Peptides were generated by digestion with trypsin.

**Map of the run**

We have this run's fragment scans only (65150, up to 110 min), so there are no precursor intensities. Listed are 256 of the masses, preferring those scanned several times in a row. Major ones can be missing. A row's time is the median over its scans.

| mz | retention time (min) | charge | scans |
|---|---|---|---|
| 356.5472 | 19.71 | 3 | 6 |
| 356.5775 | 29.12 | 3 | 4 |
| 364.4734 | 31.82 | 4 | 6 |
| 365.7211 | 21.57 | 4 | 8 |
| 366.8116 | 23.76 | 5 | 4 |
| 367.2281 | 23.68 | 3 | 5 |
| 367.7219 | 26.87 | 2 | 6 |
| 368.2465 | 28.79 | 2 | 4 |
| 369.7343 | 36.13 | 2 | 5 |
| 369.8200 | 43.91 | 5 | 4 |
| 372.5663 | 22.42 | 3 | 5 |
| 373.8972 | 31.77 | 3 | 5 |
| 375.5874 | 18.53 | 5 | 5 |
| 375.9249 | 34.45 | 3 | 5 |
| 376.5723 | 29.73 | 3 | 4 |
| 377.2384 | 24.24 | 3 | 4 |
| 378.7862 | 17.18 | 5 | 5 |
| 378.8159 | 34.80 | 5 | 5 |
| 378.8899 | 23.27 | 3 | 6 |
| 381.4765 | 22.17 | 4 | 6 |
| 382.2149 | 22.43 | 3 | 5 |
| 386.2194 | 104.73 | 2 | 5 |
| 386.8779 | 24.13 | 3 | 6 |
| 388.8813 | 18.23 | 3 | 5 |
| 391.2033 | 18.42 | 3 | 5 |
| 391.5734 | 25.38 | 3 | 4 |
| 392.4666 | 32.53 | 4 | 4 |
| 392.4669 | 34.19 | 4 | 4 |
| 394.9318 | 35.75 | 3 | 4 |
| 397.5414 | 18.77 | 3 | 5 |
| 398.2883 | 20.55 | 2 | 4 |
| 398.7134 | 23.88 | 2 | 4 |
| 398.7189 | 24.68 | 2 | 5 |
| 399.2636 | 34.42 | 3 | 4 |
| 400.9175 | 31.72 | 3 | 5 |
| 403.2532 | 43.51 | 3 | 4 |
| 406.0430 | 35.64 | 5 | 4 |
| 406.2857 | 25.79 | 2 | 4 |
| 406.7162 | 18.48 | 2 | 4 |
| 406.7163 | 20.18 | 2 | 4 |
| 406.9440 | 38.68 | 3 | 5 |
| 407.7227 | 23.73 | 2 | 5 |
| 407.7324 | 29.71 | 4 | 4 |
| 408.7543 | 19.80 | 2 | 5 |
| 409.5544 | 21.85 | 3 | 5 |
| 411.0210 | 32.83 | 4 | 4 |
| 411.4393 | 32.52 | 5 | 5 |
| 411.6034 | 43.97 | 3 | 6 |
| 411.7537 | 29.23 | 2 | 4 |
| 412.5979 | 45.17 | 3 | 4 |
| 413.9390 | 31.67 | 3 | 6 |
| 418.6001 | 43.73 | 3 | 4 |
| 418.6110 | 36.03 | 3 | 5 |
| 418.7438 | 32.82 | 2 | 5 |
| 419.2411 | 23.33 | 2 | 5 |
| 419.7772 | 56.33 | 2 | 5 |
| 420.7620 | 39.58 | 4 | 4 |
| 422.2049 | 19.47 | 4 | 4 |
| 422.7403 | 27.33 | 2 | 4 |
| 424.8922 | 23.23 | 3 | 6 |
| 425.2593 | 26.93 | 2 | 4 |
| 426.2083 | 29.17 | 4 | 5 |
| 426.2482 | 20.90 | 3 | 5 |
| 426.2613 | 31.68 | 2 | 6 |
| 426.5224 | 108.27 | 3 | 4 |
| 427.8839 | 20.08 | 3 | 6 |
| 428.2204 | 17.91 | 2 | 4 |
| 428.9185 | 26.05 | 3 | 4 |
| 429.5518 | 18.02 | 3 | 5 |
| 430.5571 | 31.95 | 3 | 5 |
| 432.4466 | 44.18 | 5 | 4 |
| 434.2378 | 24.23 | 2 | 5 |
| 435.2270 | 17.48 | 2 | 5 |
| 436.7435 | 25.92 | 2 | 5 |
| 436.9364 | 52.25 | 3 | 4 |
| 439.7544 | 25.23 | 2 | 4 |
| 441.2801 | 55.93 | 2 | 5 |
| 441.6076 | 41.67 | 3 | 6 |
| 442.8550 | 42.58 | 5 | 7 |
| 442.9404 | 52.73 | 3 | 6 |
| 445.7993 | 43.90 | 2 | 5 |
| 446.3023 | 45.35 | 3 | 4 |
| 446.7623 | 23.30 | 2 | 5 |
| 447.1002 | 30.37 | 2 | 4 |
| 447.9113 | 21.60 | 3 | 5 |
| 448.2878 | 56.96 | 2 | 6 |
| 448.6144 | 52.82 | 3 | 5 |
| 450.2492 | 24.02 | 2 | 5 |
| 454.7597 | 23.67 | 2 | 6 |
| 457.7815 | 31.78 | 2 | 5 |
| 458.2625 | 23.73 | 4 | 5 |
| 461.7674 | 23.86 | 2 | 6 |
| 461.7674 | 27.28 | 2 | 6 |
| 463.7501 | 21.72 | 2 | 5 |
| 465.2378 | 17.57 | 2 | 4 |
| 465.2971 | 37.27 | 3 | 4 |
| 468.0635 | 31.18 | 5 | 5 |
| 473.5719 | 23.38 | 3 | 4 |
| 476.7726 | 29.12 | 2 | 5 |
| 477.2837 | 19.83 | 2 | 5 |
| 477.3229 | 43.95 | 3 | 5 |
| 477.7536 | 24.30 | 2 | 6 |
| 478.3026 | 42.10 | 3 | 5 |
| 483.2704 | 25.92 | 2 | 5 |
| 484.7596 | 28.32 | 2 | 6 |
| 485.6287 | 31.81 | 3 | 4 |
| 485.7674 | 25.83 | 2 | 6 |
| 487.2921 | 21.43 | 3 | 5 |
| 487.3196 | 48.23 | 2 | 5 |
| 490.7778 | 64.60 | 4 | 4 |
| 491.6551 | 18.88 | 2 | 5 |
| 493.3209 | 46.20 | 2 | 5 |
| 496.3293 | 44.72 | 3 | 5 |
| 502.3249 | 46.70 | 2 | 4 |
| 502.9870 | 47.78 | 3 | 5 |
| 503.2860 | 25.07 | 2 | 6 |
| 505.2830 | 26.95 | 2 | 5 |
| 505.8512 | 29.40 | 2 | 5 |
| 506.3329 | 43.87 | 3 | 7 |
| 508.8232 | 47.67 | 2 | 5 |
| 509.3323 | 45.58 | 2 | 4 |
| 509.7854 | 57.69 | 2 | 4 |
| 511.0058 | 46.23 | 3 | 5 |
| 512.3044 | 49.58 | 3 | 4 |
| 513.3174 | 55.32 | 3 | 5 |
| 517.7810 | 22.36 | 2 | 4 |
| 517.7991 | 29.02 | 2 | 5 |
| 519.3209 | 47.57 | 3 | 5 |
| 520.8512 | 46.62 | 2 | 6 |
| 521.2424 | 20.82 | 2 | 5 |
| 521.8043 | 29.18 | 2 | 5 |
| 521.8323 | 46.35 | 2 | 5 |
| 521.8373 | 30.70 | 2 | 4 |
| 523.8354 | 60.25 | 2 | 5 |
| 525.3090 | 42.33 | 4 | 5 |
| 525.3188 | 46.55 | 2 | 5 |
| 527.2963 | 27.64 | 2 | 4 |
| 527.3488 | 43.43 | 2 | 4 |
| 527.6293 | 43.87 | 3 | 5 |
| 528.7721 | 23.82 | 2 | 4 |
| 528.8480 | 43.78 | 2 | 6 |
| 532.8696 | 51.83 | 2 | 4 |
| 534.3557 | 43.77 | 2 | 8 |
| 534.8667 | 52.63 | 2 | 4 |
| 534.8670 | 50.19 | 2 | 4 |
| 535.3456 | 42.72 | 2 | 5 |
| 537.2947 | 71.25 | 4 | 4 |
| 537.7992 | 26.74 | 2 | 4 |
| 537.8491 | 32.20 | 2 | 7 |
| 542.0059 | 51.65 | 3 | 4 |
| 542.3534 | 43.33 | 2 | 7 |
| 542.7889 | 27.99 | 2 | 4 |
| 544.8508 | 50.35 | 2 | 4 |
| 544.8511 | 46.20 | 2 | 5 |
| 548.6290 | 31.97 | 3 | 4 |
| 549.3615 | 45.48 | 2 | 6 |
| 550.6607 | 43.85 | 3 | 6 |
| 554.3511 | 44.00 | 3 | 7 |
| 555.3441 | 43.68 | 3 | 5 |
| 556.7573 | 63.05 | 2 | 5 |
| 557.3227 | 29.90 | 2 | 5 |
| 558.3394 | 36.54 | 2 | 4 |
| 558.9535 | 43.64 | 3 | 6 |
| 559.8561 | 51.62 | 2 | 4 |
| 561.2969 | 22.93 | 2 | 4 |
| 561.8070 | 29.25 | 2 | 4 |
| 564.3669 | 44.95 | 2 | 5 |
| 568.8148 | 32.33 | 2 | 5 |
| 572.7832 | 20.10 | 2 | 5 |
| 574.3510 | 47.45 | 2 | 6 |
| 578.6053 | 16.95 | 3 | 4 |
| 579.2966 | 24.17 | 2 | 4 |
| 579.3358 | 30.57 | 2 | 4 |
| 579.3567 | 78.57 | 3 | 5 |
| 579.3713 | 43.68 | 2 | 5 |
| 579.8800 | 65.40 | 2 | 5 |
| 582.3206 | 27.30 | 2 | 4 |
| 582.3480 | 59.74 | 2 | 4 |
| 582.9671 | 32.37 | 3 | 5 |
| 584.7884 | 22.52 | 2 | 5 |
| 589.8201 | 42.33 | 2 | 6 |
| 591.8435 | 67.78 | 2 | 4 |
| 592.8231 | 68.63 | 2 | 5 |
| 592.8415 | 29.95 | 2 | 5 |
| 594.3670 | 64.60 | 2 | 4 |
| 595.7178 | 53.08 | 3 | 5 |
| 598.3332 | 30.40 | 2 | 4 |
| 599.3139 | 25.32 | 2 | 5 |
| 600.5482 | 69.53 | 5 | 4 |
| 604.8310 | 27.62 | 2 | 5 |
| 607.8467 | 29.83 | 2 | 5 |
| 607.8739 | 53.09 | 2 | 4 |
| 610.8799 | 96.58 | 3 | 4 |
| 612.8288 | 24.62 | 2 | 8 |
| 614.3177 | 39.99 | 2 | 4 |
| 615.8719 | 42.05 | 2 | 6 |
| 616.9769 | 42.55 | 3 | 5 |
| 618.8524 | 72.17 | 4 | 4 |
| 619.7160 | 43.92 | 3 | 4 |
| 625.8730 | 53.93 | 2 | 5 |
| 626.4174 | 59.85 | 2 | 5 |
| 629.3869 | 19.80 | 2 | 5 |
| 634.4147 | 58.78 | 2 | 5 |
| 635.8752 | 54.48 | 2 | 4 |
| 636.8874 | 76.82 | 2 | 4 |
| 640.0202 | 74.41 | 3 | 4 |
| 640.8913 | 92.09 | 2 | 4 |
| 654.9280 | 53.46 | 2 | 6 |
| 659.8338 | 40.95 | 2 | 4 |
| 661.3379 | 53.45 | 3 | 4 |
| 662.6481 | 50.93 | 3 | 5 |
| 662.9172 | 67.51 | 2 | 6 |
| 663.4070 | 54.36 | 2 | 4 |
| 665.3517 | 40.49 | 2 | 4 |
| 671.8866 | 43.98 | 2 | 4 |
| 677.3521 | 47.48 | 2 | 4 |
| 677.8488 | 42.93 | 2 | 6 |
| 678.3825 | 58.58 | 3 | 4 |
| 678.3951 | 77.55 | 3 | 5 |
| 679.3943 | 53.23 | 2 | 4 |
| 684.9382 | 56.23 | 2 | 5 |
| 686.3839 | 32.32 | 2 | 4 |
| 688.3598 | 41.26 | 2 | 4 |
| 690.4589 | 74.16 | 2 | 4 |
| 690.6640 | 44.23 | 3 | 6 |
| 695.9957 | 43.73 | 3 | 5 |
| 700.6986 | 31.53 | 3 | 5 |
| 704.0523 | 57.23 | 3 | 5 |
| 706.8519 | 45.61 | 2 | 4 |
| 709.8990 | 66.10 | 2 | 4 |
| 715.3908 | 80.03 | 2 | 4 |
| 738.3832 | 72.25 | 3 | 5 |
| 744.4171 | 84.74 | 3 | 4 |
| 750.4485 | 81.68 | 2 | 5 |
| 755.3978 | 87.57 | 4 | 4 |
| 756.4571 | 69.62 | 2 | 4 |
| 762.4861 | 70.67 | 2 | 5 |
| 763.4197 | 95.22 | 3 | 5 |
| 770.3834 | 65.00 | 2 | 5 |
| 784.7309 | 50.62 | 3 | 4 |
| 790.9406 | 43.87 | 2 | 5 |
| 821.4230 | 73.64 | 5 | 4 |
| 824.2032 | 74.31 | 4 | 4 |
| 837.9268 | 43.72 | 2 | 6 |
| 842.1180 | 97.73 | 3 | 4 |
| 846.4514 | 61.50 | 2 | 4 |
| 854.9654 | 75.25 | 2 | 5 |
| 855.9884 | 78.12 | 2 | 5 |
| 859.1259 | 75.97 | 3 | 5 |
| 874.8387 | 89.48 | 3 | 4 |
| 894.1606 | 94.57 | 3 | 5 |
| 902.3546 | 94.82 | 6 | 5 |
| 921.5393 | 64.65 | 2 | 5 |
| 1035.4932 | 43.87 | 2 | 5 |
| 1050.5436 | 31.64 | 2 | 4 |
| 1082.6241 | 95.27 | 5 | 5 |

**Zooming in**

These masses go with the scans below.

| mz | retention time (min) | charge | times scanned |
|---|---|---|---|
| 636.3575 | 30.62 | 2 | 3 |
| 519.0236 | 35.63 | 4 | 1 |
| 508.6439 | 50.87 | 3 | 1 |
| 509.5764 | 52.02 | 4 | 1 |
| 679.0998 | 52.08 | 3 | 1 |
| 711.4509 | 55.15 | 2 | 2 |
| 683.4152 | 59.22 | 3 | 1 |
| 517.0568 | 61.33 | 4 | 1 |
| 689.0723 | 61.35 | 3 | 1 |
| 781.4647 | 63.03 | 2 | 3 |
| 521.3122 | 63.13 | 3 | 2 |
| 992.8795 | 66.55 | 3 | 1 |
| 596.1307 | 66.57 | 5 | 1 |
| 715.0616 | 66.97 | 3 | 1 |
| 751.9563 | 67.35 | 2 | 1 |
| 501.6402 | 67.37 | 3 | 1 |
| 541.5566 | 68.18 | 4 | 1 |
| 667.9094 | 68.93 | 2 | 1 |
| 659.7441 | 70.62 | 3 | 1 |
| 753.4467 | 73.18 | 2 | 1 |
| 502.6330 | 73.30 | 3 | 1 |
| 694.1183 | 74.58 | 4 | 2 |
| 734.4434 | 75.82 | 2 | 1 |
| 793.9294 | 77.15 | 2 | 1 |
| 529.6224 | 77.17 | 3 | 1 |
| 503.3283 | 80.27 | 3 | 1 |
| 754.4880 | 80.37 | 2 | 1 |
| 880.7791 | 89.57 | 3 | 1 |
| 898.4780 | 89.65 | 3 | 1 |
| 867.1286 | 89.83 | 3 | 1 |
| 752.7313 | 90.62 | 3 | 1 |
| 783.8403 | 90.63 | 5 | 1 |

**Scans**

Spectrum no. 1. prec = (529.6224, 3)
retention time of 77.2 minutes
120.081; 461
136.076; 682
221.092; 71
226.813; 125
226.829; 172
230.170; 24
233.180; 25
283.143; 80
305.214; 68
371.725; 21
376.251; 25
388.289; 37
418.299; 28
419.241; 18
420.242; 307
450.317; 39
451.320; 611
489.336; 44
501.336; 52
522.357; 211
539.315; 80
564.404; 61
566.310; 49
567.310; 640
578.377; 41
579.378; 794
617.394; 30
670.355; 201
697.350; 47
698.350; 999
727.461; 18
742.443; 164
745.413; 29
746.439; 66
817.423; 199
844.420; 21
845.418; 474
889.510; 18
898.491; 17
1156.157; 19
Explained peaks:
mz,ion
451.320,y_1
522.357,y_2
579.378,y_3
742.443,y_4
371.725,y_4^2+
889.510,y_5
420.242,b_1
567.310,b_2
698.350,b_3
845.418,b_4
539.315,a_2
670.355,a_3
817.423,a_4
221.092,int YG
120.081,immonium F
136.076,immonium Y
305.214,intact tag
Putative peptide: [TMTpro]-DFMFYGAK[TMTpro]
Estimated probability: 99%

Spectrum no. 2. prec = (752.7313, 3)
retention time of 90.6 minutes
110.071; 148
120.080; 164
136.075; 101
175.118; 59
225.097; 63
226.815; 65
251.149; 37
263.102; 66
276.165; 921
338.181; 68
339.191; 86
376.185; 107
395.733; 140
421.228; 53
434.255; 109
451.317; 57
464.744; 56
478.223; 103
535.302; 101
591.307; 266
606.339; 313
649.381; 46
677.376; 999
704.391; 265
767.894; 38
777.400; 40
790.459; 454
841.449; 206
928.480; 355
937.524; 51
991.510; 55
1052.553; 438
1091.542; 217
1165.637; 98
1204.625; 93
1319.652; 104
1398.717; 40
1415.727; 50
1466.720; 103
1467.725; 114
Explained peaks:
mz,ion
175.118,y_1
276.165,y_2
478.223,y_4
591.307,y_5
704.391,y_6
841.449,y_7
421.228,y_7^2+
928.480,y_8
464.744,y_8^2+
1091.542,y_9
1204.625,y_10
1319.652,y_11
1466.720,y_12
434.255,b_1
535.302,b_2
606.339,b_3
677.376,b_4
790.459,b_5
937.524,b_6
1052.553,b_7
1165.637,b_8
1415.727,b_10
767.894,b_11-H2O^2+
649.381,a_4
225.097,int SH
251.149,int HL
263.102,int FD
338.181,int SHL
376.185,int IFD
110.071,immonium H
120.080,immonium F
136.075,immonium Y
1467.725,y_12 13C
Putative peptide: [TMTpro]-ETAAIFDLYSHLLSDTR
Estimated probability: 99%

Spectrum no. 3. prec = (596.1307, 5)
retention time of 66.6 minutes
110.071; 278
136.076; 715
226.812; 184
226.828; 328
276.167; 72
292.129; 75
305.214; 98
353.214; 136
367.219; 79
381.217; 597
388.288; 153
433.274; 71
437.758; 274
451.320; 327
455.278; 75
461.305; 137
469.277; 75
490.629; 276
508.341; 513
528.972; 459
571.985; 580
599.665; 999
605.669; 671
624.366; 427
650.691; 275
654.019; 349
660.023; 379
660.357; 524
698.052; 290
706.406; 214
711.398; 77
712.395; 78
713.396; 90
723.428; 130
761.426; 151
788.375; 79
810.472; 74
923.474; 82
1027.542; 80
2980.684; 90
Explained peaks:
mz,ion
451.320,y_1
508.341,y_2
723.428,y_4
461.305,b_2
624.366,b_3
761.426,b_4
381.217,b_4^2+
437.758,b_5^2+
490.629,b_7^3+
528.972,b_8^3+
571.985,b_9^3+
605.669,b_10^3+
660.023,b_11^3+
706.406,y_4-NH3
353.214,y_4-H2O^2+
292.129,int YQ
711.398,int YK[TMTpro]D
110.071,immonium H
136.076,immonium Y
305.214,intact tag
660.357,b_11^3+ 13C
Putative peptide: [TMTpro]-GVYHLYK[TMTpro]DETYLYQSGK[TMTpro]
Estimated probability: 99%

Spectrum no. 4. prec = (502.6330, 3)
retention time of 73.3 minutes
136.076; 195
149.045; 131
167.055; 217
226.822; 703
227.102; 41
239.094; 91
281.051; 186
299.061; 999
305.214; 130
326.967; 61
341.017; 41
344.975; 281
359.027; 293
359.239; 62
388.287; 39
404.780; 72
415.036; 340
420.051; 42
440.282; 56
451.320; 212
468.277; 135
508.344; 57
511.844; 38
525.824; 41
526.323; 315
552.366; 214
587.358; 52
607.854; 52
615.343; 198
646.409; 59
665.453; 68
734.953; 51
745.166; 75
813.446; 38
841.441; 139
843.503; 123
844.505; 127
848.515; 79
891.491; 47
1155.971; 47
Explained peaks:
mz,ion
451.320,y_1
552.366,y_2
665.453,y_3
468.277,b_1
615.343,b_2
841.441,b_4
440.282,a_1
813.446,a_4
136.076,immonium Y
305.214,intact tag
Putative peptide: [TMTpro]-YFPEITK[TMTpro]
Estimated probability: 98%

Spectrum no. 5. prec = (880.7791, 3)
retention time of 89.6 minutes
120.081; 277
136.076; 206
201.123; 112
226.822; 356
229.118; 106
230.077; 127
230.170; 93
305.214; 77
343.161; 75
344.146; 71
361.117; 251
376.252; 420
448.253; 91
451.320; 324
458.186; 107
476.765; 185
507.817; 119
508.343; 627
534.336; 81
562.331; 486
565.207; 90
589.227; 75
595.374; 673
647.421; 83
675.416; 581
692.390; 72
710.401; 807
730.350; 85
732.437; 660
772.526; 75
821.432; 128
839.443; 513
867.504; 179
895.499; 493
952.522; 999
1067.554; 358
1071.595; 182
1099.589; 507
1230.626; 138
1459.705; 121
Explained peaks:
mz,ion
451.320,y_1
508.343,y_2
595.374,y_3
710.401,y_4
839.443,y_5
476.765,y_6^2+
1067.554,y_7
376.252,b_1
562.331,b_2
675.416,b_3
732.437,b_4
895.499,b_5
952.522,b_6
1099.589,b_7
1230.626,b_8
1459.705,b_10
692.390,y_4-H2O
821.432,y_5-H2O
534.336,a_2
647.421,a_3
867.504,a_5
1071.595,a_7
201.123,int DI-CO
229.118,int DI
230.077,int ND
343.161,int NDI
344.146,int DID
361.117,int MND
458.186,int NDID
120.081,immonium F
136.076,immonium Y
305.214,intact tag
Putative peptide: [TMTpro]-AWLGYGFMNDIDLEDSGK[TMTpro] picked at isotope +1
Estimated probability: 99%

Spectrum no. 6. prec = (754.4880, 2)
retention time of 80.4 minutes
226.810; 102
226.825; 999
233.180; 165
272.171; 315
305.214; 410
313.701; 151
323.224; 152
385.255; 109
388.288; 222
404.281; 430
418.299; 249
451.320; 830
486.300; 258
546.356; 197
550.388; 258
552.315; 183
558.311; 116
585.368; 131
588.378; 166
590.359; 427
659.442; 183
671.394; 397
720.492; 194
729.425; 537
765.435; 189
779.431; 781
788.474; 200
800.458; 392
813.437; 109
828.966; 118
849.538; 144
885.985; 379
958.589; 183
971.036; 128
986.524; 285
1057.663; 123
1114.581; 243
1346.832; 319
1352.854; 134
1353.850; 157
Explained peaks:
mz,ion
451.320,y_1
550.388,y_2
720.492,y_4
849.538,y_5
418.299,b_1
546.356,b_3
659.442,b_4
788.474,b_5
958.589,b_7
1057.663,b_8
305.214,intact tag
Putative peptide: [TMTpro]-LGAIEGIVK[TMTpro]
Estimated probability: 99%

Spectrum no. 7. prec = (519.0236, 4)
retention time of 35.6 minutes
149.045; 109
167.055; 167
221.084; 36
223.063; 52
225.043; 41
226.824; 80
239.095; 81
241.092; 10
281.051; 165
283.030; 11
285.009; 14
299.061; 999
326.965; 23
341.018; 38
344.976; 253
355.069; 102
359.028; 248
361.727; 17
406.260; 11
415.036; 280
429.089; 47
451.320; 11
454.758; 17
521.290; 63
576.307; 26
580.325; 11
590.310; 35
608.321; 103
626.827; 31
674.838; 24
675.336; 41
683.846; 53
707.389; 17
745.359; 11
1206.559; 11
Explained peaks:
mz,ion
451.320,y_1
361.727,y_3^2+
454.758,y_5^2+
576.307,y_7^2+
626.827,y_8^2+
683.846,y_9^2+
406.260,b_1
521.290,b_2
608.321,b_3
707.389,b_4
674.838,y_9-H2O^2+
675.336,y_9-NH3^2+
590.310,b_3-H2O
745.359,b_11-H2O^2+
580.325,a_3
Putative peptide: [TMTpro]-TDSVNTNEADRDK[TMTpro]
Estimated probability: 90%

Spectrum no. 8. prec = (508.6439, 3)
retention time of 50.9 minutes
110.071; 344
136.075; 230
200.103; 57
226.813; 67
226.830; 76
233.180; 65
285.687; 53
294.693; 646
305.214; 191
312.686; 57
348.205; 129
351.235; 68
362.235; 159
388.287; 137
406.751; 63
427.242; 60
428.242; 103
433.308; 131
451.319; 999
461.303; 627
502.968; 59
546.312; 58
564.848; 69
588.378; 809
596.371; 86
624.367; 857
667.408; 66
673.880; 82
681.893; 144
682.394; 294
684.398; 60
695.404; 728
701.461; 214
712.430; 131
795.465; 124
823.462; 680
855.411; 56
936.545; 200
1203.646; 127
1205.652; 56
Explained peaks:
mz,ion
451.319,y_1
588.378,y_2
294.693,y_2^2+
701.461,y_3
351.235,y_3^2+
362.235,b_1
461.303,b_2
624.367,b_3
695.404,b_4
823.462,b_5
936.545,b_6
406.751,y_4-NH3^2+
433.308,a_2
596.371,a_3
667.408,a_4
795.465,a_5
502.968,parent-NH3^3+
200.103,int AQ
110.071,immonium H
136.075,immonium Y
305.214,intact tag
Putative peptide: [TMTpro]-GVYAQLHK[TMTpro]
Estimated probability: 99%

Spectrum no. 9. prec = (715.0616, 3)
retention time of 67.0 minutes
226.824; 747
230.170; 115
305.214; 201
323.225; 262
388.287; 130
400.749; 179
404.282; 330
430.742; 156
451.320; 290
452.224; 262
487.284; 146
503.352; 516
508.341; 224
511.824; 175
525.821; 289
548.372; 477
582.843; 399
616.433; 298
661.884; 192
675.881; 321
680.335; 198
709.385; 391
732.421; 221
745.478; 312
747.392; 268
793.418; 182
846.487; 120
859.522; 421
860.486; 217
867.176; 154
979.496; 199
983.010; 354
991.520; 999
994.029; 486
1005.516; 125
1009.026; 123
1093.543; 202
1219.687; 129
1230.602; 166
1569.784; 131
Explained peaks:
mz,ion
452.224,y_3
680.335,y_5
793.418,y_6
979.496,y_7
1093.543,y_8
1230.602,y_9
1569.784,y_12
400.749,b_4^2+
525.821,b_6^2+
582.843,b_7^2+
675.881,b_8^2+
732.421,b_9^2+
846.487,b_11^2+
709.385,parent-NH3^3+
305.214,intact tag
Putative peptide: [TMTpro]-LRPEIHNWIVENYR
Estimated probability: 99%

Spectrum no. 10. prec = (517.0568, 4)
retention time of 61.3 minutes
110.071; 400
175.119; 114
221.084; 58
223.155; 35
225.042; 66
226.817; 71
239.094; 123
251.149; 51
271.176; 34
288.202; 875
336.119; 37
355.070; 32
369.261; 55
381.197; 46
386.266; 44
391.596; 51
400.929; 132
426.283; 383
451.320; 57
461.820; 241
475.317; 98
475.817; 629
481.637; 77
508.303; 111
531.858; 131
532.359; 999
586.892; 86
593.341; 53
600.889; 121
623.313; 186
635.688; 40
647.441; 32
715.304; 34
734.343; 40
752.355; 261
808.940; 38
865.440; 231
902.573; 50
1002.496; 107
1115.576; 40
Explained peaks:
mz,ion
175.119,y_1
288.202,y_2
623.313,y_5
752.355,y_6
865.440,y_7
1002.496,y_8
1115.576,y_9
369.261,b_1^2+
426.283,b_2^2+
475.817,b_3^2+
532.359,b_4^2+
600.889,b_5^2+
400.929,b_5^3+
481.637,b_7^3+
593.341,b_10^3+
271.176,y_2-NH3
734.343,y_6-H2O
223.155,int LH-CO
251.149,int LH
336.119,int YGD
110.071,immonium H
Putative peptide: [TMTpro]-K[TMTpro]NVLHLEYGDIR
Estimated probability: 99%

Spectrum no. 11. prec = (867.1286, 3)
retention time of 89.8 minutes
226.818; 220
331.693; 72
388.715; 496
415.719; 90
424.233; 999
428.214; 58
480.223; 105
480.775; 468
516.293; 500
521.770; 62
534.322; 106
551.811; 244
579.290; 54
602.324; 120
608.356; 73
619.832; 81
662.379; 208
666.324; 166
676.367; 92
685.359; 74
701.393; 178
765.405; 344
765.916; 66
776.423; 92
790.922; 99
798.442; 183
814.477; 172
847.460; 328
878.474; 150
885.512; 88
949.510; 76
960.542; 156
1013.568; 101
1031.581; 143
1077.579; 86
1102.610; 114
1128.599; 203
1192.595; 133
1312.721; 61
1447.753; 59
Explained peaks:
mz,ion
685.359,b_4
798.442,b_5
521.770,b_7^2+
619.832,b_9^2+
676.367,b_10^2+
790.922,b_12^2+
847.460,b_13^2+
Putative peptide: [TMTpro]-GGHEIPM[Oxidation]PVITQIGEYLNTIP
Estimated probability: 90%

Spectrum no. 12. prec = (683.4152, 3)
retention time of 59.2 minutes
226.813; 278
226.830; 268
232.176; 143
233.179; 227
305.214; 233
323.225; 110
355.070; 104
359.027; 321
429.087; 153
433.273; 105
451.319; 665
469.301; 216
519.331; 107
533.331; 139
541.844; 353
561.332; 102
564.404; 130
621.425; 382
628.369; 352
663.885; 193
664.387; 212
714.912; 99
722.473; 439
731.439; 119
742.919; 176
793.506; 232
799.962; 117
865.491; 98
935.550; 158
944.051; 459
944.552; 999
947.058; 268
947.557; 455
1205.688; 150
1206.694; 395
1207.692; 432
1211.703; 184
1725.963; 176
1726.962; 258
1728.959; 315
Explained peaks:
mz,ion
451.319,y_1
564.404,y_2
621.425,y_3
722.473,y_4
793.506,y_5
469.301,b_3^2+
533.331,b_4^2+
628.369,b_5^2+
663.885,b_6^2+
742.919,b_8^2+
305.214,intact tag
664.387,b_6^2+ 13C
Putative peptide: [TMTpro]-K[TMTpro]AEQW[Trp->Kynurenin]ATGLK[TMTpro]
Estimated probability: 90%

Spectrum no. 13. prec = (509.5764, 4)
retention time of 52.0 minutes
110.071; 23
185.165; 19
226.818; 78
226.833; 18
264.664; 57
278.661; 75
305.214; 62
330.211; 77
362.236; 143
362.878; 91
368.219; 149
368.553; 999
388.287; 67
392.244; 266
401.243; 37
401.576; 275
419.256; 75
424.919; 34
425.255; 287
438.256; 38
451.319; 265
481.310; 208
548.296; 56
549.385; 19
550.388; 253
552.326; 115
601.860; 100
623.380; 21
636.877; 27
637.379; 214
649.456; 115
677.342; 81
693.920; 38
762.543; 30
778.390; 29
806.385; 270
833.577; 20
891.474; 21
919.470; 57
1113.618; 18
Explained peaks:
mz,ion
451.319,y_1
550.388,y_2
649.456,y_3
762.543,y_4
833.577,y_5
419.256,b_1
278.661,b_2^2+
330.211,b_3^3+
552.326,b_4^2+
368.553,b_4^3+
601.860,b_5^2+
401.576,b_5^3+
637.379,b_6^2+
425.255,b_6^3+
693.920,b_7^2+
110.071,immonium H
305.214,intact tag
Putative peptide: [TMTpro]-NHK[TMTpro]DVAIVVK[TMTpro]
Estimated probability: 99%

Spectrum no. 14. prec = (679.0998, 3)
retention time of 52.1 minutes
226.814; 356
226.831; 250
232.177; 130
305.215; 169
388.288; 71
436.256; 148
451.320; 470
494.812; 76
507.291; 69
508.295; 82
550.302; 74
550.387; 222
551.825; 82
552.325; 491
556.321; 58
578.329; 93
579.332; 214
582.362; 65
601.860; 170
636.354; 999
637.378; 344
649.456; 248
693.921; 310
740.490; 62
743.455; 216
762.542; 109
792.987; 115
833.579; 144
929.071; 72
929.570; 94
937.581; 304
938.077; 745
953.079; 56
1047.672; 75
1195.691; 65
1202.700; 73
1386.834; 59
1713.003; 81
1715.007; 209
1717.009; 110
The same neutral mass as scan 13, at another charge and at about the same time. The peaks in common include scan 13's b_5^2+, b_6^2+, b_7^2+, y_1, y_2, y_3, y_4 and y_5.
Explained peaks:
mz,ion
451.320,y_1
550.387,y_2
649.456,y_3
762.542,y_4
833.579,y_5
1047.672,y_7
740.490,y_8^2+
556.321,b_2
494.812,b_3^2+
552.325,b_4^2+
601.860,b_5^2+
637.378,b_6^2+
1386.834,b_7
693.921,b_7^2+
743.455,b_8^2+
792.987,b_9^2+
305.215,intact tag
Putative peptide: [TMTpro]-NHK[TMTpro]DVAIVVK[TMTpro]
Estimated probability: 99%

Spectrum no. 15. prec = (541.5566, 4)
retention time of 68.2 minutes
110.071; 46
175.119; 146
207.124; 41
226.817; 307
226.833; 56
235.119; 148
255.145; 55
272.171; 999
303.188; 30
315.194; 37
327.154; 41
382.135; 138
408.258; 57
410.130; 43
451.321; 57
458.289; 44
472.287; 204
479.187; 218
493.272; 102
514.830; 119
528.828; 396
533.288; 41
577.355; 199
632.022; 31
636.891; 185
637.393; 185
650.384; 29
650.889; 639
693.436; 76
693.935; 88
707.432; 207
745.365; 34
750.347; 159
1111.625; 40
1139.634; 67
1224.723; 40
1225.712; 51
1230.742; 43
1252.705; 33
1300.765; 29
Explained peaks:
mz,ion
175.119,y_1
272.171,y_2
327.154,y_5^2+
750.347,y_6
303.188,b_3^2+
408.258,b_5^2+
472.287,b_6^2+
528.828,b_7^2+
577.355,b_8^2+
1300.765,b_9
650.889,b_9^2+
707.432,b_10^2+
255.145,y_2-NH3
207.124,int PH-CO
235.119,int PH
382.135,int HED
479.187,int PHED
110.071,immonium H
Putative peptide: [TMTpro]-GSRPIQLPFIPHEDPR
Estimated probability: 99%

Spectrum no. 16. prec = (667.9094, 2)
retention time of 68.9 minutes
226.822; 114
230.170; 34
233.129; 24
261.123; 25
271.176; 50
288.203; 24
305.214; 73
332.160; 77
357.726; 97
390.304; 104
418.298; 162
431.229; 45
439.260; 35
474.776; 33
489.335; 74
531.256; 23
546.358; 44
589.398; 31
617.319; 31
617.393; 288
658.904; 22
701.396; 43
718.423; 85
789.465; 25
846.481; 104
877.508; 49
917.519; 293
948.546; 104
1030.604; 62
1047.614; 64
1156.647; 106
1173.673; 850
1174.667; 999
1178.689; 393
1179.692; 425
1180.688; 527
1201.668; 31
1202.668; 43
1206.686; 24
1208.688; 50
Explained peaks:
mz,ion
288.203,y_2
718.423,y_6
789.465,y_7
846.481,y_8
917.519,y_9
418.298,b_1
489.335,b_2
546.358,b_3
617.393,b_4
877.508,b_6
948.546,b_7
1047.614,b_8
271.176,y_2-NH3
701.396,y_6-NH3
390.304,a_1
589.398,a_4
658.904,parent-H2O^2+
332.160,int APY
431.229,int PYAV
305.214,intact tag
Putative peptide: [TMTpro]-IAGAPYAVLR
Estimated probability: 99%

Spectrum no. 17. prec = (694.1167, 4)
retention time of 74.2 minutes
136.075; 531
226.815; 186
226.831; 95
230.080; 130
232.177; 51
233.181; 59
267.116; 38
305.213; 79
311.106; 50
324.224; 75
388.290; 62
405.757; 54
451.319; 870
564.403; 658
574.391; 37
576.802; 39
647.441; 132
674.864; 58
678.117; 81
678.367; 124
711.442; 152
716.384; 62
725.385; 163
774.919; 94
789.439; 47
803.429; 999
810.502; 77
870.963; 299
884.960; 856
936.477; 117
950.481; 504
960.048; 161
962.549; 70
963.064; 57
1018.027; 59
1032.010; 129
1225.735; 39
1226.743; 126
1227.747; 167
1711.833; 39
Explained peaks:
mz,ion
451.319,y_1
564.403,y_2
711.442,y_3
576.802,b_7^2+
674.864,b_9^2+
725.385,b_10^2+
774.919,b_11^2+
803.429,b_12^2+
884.960,b_13^2+
950.481,b_14^2+
1032.010,b_15^2+
647.441,y_3-CH4SO
810.502,y_4-CH4SO
716.384,b_10-H2O^2+
678.117,parent-CH4SO^4+
311.106,int YM[Oxidation]
136.075,immonium Y
305.213,intact tag
678.367,parent-CH4SO^4+ 13C
Putative peptide: [TMTpro]-TGEQFERPVTVGYMYM[Oxidation]LK[TMTpro]
Estimated probability: 99%

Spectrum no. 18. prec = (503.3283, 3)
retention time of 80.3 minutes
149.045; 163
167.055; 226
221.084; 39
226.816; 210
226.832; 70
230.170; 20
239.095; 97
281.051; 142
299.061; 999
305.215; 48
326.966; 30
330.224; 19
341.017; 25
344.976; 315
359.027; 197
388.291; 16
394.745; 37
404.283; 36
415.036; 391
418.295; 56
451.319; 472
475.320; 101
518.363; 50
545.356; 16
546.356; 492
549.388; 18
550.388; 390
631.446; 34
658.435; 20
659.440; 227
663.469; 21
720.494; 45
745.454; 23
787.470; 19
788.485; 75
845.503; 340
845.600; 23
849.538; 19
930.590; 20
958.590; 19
The same neutral mass as scan 6, in a different charge state and at about the same time. The peaks in common include that scan's b_3, b_4, b_5, b_7, y_1, y_2, y_4 and y_5.
Explained peaks:
mz,ion
451.319,y_1
550.388,y_2
663.469,y_3
720.494,y_4
849.538,y_5
418.295,b_1
475.320,b_2
546.356,b_3
659.440,b_4
788.485,b_5
845.503,b_6
958.590,b_7
518.363,a_3
631.446,a_4
930.590,a_7
305.215,intact tag
Putative peptide: [TMTpro]-LGAIEGIVK[TMTpro]
Estimated probability: 99%

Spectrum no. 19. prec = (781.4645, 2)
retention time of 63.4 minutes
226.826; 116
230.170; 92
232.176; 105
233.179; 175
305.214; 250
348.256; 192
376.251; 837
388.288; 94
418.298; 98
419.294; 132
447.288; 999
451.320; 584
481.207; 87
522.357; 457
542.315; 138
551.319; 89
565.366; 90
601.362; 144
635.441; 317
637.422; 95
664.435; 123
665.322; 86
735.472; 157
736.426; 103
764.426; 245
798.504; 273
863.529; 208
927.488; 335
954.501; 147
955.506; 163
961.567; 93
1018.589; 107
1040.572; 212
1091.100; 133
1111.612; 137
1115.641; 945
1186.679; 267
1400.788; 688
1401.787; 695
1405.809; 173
Explained peaks:
mz,ion
451.320,y_1
522.357,y_2
635.441,y_3
798.504,y_4
961.567,y_5
1018.589,y_6
1115.641,y_7
1186.679,y_8
376.251,b_1
447.288,b_2
601.362,b_4
764.426,b_5
927.488,b_6
1040.572,b_7
1111.612,b_8
348.256,a_1
419.294,a_2
736.426,a_5
481.207,int PGYY
305.214,intact tag
Putative peptide: [TMTpro]-AAPGYYLAK[TMTpro]
Estimated probability: 99%
Looks chimeric with: [TMTpro]-IFVAQHTVETC[Carbamidomethyl]DSVK[TMTpro] [z=3] - b_2 565.366, y_3 637.422, b_3 664.435, b_4 735.472, b_5 863.529

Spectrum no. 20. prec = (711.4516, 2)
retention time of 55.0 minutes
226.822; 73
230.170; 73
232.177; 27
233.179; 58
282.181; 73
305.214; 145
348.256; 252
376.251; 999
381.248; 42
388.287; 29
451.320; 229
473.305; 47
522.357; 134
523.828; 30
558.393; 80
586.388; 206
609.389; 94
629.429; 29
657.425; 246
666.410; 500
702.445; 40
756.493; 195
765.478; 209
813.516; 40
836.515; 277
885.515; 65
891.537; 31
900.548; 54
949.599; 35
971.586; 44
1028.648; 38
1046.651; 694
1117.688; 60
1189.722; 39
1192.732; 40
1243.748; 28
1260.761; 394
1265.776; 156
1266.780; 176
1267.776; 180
Explained peaks:
mz,ion
451.320,y_1
522.357,y_2
609.389,y_3
666.410,y_4
765.478,y_5
836.515,y_6
949.599,y_7
1046.651,y_8
523.828,y_8^2+
376.251,b_1
473.305,b_2
586.388,b_3
657.425,b_4
756.493,b_5
813.516,b_6
900.548,b_7
971.586,b_8
1028.648,y_8-H2O
348.256,a_1
558.393,a_3
629.429,a_4
702.445,parent-H2O^2+
282.181,int PIA
381.248,int PIAV
305.214,intact tag
Putative peptide: [TMTpro]-APIAVGSAK[TMTpro]
Estimated probability: 99%

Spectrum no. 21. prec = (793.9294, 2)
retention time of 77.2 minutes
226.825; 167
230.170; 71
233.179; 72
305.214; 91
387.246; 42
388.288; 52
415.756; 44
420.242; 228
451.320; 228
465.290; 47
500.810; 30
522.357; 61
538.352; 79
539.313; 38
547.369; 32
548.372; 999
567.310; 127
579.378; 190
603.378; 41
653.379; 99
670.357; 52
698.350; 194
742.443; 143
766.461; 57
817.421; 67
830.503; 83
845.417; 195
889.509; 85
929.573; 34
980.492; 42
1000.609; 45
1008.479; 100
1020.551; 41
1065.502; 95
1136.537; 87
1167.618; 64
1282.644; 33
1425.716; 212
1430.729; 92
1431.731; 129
The same neutral mass as scan 1, in a different charge state and at about the same time. Shared peaks include scan 1's b_2, b_3, b_4, y_1, y_2, y_3, y_4 and y_5.
Explained peaks:
mz,ion
451.320,y_1
522.357,y_2
579.378,y_3
742.443,y_4
889.509,y_5
1020.551,y_6
1167.618,y_7
420.242,b_1
567.310,b_2
698.350,b_3
845.417,b_4
1008.479,b_5
1065.502,b_6
1136.537,b_7
539.313,a_2
670.357,a_3
817.421,a_4
980.492,a_5
305.214,intact tag
Putative peptide: [TMTpro]-DFMFYGAK[TMTpro]
Estimated probability: 99%

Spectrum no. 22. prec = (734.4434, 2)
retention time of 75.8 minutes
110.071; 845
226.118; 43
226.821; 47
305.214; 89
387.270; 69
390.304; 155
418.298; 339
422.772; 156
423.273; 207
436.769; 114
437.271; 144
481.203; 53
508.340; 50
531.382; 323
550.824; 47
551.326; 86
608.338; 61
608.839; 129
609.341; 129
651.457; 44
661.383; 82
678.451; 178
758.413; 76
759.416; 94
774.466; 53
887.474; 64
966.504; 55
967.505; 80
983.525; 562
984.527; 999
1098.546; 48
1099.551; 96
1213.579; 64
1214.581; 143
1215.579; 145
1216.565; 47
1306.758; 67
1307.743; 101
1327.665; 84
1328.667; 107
Explained peaks:
mz,ion
508.340,y_2
661.383,b_3
774.466,b_4
305.214,intact tag
Putative peptide: [TMTpro]-QLDLWGK[TMTpro]
Estimated probability: 85%
Runners-up: anything else (prob. 15%)
Looks chimeric with: [TMTpro]-ILFGHLDDPQNQELVR [z=3] - y_3 387.270, b_2 531.382, b_3 678.451, y_6 758.413, y_8 983.525, y_10 1213.579

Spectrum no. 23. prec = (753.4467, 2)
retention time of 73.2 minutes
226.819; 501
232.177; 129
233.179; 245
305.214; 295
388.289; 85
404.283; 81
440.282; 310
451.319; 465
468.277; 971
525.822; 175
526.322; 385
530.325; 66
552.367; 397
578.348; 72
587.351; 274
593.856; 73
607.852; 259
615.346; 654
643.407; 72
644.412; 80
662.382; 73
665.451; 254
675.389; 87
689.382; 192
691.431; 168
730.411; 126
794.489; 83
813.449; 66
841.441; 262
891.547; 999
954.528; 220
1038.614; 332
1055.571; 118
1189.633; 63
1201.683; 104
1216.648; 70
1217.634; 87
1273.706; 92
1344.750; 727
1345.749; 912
The same neutral mass as scan 4, in a different charge state and at about the same time. Shared peaks include that scan's b_1, b_2, b_4, y_1, y_2 and y_3.
Explained peaks:
mz,ion
451.319,y_1
552.367,y_2
665.451,y_3
794.489,y_4
891.547,y_5
1038.614,y_6
468.277,b_1
615.346,b_2
841.441,b_4
954.528,b_5
1055.571,b_6
440.282,a_1
587.351,a_2
813.449,a_4
305.214,intact tag
Putative peptide: [TMTpro]-YFPEITK[TMTpro]
Estimated probability: 99%

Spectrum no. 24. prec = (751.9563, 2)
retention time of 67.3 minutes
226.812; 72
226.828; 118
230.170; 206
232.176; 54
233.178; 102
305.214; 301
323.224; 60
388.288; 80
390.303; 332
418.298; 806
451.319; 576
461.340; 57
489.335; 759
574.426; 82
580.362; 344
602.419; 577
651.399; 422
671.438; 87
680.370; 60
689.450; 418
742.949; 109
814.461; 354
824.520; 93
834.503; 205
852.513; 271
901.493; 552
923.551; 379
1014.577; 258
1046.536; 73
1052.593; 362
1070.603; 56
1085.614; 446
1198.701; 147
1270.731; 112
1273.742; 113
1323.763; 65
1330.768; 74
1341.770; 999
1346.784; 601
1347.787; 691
Explained peaks:
mz,ion
451.319,y_1
580.362,y_2
651.399,y_3
814.461,y_4
901.493,y_5
1014.577,y_6
1085.614,y_7
418.298,b_1
489.335,b_2
602.419,b_3
689.450,b_4
852.513,b_5
923.551,b_6
1052.593,b_7
671.438,b_4-H2O
834.503,b_5-H2O
390.303,a_1
461.340,a_2
574.426,a_3
824.520,a_5
742.949,parent-H2O^2+
305.214,intact tag
Putative peptide: [TMTpro]-LALSYAEK[TMTpro]
Estimated probability: 99%

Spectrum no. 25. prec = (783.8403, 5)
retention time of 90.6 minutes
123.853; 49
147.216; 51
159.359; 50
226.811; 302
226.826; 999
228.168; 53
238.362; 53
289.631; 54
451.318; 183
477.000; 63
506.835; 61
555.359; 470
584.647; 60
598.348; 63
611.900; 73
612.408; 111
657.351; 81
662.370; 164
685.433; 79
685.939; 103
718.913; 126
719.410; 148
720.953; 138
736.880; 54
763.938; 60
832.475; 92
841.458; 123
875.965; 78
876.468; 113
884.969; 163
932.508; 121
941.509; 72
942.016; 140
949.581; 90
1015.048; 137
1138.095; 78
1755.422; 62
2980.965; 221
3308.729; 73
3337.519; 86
Explained peaks:
mz,ion
451.318,y_1
506.835,y_3^2+
555.359,y_4^2+
611.900,y_5^2+
685.433,y_6^2+
720.953,y_7^2+
662.370,b_6^2+
718.913,b_7^2+
841.458,b_9^2+
884.969,b_10^2+
941.509,b_11^2+
1015.048,b_12^2+
875.965,b_10-H2O^2+
932.508,b_11-H2O^2+
685.939,y_6^2+ 13C
719.410,b_7^2+ 13C
876.468,b_10-H2O^2+ 13C
942.016,b_11^2+ 13C
Putative peptide: [TMTpro]-QAEEK[TMTpro]EINMSLFMDSLAFLPEK[TMTpro]K[TMTpro]
Estimated probability: 99%

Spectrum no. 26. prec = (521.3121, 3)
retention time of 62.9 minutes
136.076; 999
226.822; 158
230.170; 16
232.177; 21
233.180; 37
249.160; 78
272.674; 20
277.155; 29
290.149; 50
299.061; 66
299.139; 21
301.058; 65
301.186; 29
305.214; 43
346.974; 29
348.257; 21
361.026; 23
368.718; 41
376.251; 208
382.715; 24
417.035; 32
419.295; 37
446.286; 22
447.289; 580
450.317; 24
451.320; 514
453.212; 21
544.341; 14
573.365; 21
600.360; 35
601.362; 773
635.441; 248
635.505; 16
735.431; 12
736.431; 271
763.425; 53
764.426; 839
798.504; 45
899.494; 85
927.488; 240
Same neutral mass as scan 19, in a different charge state and at about the same time. Shared peaks include scan 19's b_1, b_2, b_4, b_5, b_6, y_1, y_3 and y_4.
Explained peaks:
mz,ion
451.320,y_1
635.441,y_3
798.504,y_4
376.251,b_1
447.289,b_2
544.341,b_3
601.362,b_4
764.426,b_5
927.488,b_6
348.257,a_1
419.295,a_2
573.365,a_4
736.431,a_5
899.494,a_6
249.160,int YL-CO
277.155,int YL
136.076,immonium Y
305.214,intact tag
Putative peptide: [TMTpro]-AAPGYYLAK[TMTpro]
Estimated probability: 99%

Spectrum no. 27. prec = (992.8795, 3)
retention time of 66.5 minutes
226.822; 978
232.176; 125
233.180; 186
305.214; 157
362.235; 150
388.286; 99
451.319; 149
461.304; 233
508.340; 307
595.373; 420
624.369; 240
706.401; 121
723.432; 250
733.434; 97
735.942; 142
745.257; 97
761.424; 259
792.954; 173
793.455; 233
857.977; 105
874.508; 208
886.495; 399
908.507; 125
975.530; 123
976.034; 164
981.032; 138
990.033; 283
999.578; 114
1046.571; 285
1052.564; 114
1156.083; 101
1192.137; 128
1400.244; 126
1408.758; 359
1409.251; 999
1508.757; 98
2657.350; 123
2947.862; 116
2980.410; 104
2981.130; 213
Same neutral mass as scan 3, at another charge and at about the same time. Recurring here: scan 3's b_2, b_3, b_4, y_1, y_2 and y_4.
Explained peaks:
mz,ion
451.319,y_1
508.340,y_2
595.373,y_3
723.432,y_4
886.495,y_5
999.578,y_6
362.235,b_1
461.304,b_2
624.369,b_3
761.424,b_4
874.508,b_5
792.954,b_8^2+
706.401,y_4-NH3
733.434,a_4
305.214,intact tag
793.455,b_8^2+ 13C
Putative peptide: [TMTpro]-GVYHLYK[TMTpro]DETYLYQSGK[TMTpro]
Estimated probability: 99%

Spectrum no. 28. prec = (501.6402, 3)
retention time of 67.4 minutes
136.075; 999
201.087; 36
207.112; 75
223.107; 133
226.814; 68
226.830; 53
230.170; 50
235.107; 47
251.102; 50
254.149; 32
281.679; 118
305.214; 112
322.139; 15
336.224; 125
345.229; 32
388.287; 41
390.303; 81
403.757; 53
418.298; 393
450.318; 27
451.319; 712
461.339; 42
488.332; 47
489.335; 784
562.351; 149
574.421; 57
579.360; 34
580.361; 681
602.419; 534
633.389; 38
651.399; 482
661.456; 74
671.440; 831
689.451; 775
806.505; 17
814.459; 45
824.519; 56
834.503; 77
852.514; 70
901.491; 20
Same neutral mass as scan 24, in a different charge state and at about the same time. The peaks in common include that scan's b_3, b_4, b_5, y_1, y_2, y_3, y_4 and y_5.
Explained peaks:
mz,ion
451.319,y_1
580.361,y_2
651.399,y_3
814.459,y_4
901.491,y_5
418.298,b_1
489.335,b_2
602.419,b_3
689.451,b_4
852.514,b_5
562.351,y_2-H2O
281.679,y_2-H2O^2+
633.389,y_3-H2O
671.440,b_4-H2O
834.503,b_5-H2O
390.303,a_1
461.339,a_2
574.421,a_3
661.456,a_4
824.519,a_5
201.087,int AE
207.112,int YA-CO
223.107,int SY-CO
235.107,int YA
251.102,int SY
322.139,int SYA
136.075,immonium Y
305.214,intact tag
Putative peptide: [TMTpro]-LALSYAEK[TMTpro]
Estimated probability: 99%

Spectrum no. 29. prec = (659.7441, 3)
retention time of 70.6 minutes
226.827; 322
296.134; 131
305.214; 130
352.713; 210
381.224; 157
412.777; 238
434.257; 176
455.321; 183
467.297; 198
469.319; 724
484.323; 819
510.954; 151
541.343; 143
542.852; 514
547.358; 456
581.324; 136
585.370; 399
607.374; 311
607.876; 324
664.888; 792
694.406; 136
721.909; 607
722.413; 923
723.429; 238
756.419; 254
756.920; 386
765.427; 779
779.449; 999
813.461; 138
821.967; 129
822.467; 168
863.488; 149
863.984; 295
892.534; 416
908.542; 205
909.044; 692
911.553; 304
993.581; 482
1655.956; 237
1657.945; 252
Explained peaks:
mz,ion
434.257,b_1
581.324,b_2
694.406,b_3
541.343,y_4-H2O^2+
305.214,intact tag
Putative peptide: [TMTpro]-EFLALSEK[TMTpro]K[TMTpro]
Estimated probability: 90%
Looks chimeric with: [TMTpro]-SK[TMTpro]IFEDNSLTIGHTPLVR [z=4] - y_4 484.323, y_5 585.370, y_7 779.449, y_8 892.534, y_9 993.581

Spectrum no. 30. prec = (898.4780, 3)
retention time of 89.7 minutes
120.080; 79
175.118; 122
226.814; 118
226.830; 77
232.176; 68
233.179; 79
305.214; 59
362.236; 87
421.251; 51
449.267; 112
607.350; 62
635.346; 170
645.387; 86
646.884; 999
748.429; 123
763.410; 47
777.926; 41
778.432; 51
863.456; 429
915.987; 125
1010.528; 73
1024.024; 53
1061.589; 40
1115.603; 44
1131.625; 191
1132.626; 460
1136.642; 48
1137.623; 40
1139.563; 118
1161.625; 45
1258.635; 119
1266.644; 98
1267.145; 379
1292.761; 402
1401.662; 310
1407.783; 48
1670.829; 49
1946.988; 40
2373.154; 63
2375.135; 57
Explained peaks:
mz,ion
175.118,y_1
421.251,y_3
763.410,y_6
1292.761,y_8
646.884,y_8^2+
1407.783,y_9
777.926,y_10^2+
915.987,y_12^2+
362.236,b_1
449.267,b_2
635.346,b_3
748.429,b_4
863.456,b_5
1010.528,b_6
1139.563,b_7
1401.662,b_9
607.350,a_3
645.387,int DPK[TMTpro]
120.080,immonium F
305.214,intact tag
778.432,y_10^2+ 13C
Putative peptide: [TMTpro]-GSWLDFEFDPK[TMTpro]DNLFVR
Estimated probability: 99%

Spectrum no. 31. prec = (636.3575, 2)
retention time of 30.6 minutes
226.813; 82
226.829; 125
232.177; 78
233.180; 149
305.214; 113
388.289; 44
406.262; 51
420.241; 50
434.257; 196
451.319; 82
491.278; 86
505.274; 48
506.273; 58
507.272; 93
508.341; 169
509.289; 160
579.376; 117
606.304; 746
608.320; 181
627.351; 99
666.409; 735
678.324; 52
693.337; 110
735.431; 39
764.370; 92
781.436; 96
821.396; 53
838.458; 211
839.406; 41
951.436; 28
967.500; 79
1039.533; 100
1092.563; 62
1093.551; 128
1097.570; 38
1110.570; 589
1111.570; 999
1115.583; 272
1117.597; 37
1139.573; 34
Explained peaks:
mz,ion
451.319,y_1
508.341,y_2
579.376,y_3
666.409,y_4
781.436,y_5
838.458,y_6
434.257,b_1
491.278,b_2
606.304,b_3
693.337,b_4
764.370,b_5
821.396,b_6
406.262,a_1
627.351,parent-H2O^2+
305.214,intact tag
Putative peptide: [TMTpro]-EGN[Deamidated]SAGK[TMTpro]
Estimated probability: 99%

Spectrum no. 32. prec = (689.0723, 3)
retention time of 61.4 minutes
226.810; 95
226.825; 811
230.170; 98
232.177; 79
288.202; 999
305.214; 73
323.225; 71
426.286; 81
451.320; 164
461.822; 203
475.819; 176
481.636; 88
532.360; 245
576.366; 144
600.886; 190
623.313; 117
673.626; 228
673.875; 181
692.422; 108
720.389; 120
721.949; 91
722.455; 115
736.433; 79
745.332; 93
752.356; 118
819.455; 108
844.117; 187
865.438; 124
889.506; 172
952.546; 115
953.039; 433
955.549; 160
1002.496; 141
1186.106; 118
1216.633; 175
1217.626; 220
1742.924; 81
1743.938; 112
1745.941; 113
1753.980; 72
Same neutral mass as scan 10, in a different charge state and at about the same time. Shared peaks include that scan's b_3^2+, b_4^2+, b_5^2+, y_2, y_5, y_6, y_7 and y_8.
Explained peaks:
mz,ion
288.202,y_2
623.313,y_5
752.356,y_6
865.438,y_7
1002.496,y_8
426.286,b_2^2+
475.819,b_3^2+
532.360,b_4^2+
600.886,b_5^2+
721.949,b_7^2+
889.506,b_10^2+
305.214,intact tag
722.455,b_7^2+ 13C
Putative peptide: [TMTpro]-K[TMTpro]NVLHLEYGDIR
Estimated probability: 99%

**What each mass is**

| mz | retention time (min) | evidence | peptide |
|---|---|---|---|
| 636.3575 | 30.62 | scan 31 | [TMTpro]-EGN[Deamidated]SAGK[TMTpro] |
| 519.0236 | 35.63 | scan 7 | [TMTpro]-TDSVNTNEADRDK[TMTpro] |
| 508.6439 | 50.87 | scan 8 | [TMTpro]-GVYAQLHK[TMTpro] |
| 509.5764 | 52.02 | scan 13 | [TMTpro]-NHK[TMTpro]DVAIVVK[TMTpro] |
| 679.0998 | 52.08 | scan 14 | [TMTpro]-NHK[TMTpro]DVAIVVK[TMTpro] |
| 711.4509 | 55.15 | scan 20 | [TMTpro]-APIAVGSAK[TMTpro] |
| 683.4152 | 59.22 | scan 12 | [TMTpro]-K[TMTpro]AEQW[Trp->Kynurenin]ATGLK[TMTpro] |
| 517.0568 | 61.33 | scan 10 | [TMTpro]-K[TMTpro]NVLHLEYGDIR |
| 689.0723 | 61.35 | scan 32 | [TMTpro]-K[TMTpro]NVLHLEYGDIR |
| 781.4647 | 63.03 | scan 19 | [TMTpro]-AAPGYYLAK[TMTpro] |
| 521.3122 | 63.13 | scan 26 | [TMTpro]-AAPGYYLAK[TMTpro] |
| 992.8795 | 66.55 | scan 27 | [TMTpro]-GVYHLYK[TMTpro]DETYLYQSGK[TMTpro] |
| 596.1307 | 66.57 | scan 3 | [TMTpro]-GVYHLYK[TMTpro]DETYLYQSGK[TMTpro] |
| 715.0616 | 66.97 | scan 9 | [TMTpro]-LRPEIHNWIVENYR |
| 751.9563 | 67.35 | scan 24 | [TMTpro]-LALSYAEK[TMTpro] |
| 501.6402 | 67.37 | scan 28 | [TMTpro]-LALSYAEK[TMTpro] |
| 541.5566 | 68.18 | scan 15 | [TMTpro]-GSRPIQLPFIPHEDPR |
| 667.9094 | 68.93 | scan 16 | [TMTpro]-IAGAPYAVLR |
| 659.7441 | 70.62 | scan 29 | [TMTpro]-EFLALSEK[TMTpro]K[TMTpro] |
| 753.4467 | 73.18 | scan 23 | [TMTpro]-YFPEITK[TMTpro] |
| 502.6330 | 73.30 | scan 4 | [TMTpro]-YFPEITK[TMTpro] |
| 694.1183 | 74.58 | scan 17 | [TMTpro]-TGEQFERPVTVGYMYM[Oxidation]LK[TMTpro] |
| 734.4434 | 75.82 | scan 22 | [TMTpro]-QLDLWGK[TMTpro] |
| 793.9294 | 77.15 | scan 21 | [TMTpro]-DFMFYGAK[TMTpro] |
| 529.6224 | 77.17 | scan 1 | [TMTpro]-DFMFYGAK[TMTpro] |
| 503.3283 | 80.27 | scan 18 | [TMTpro]-LGAIEGIVK[TMTpro] |
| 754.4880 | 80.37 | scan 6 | [TMTpro]-LGAIEGIVK[TMTpro] |
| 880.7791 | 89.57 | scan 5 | [TMTpro]-AWLGYGFMNDIDLEDSGK[TMTpro] picked at isotope +1 |
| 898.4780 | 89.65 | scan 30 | [TMTpro]-GSWLDFEFDPK[TMTpro]DNLFVR |
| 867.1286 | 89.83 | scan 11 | [TMTpro]-GGHEIPM[Oxidation]PVITQIGEYLNTIP |
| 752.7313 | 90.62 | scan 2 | [TMTpro]-ETAAIFDLYSHLLSDTR |
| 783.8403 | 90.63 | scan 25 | [TMTpro]-QAEEK[TMTpro]EINMSLFMDSLAFLPEK[TMTpro]K[TMTpro] |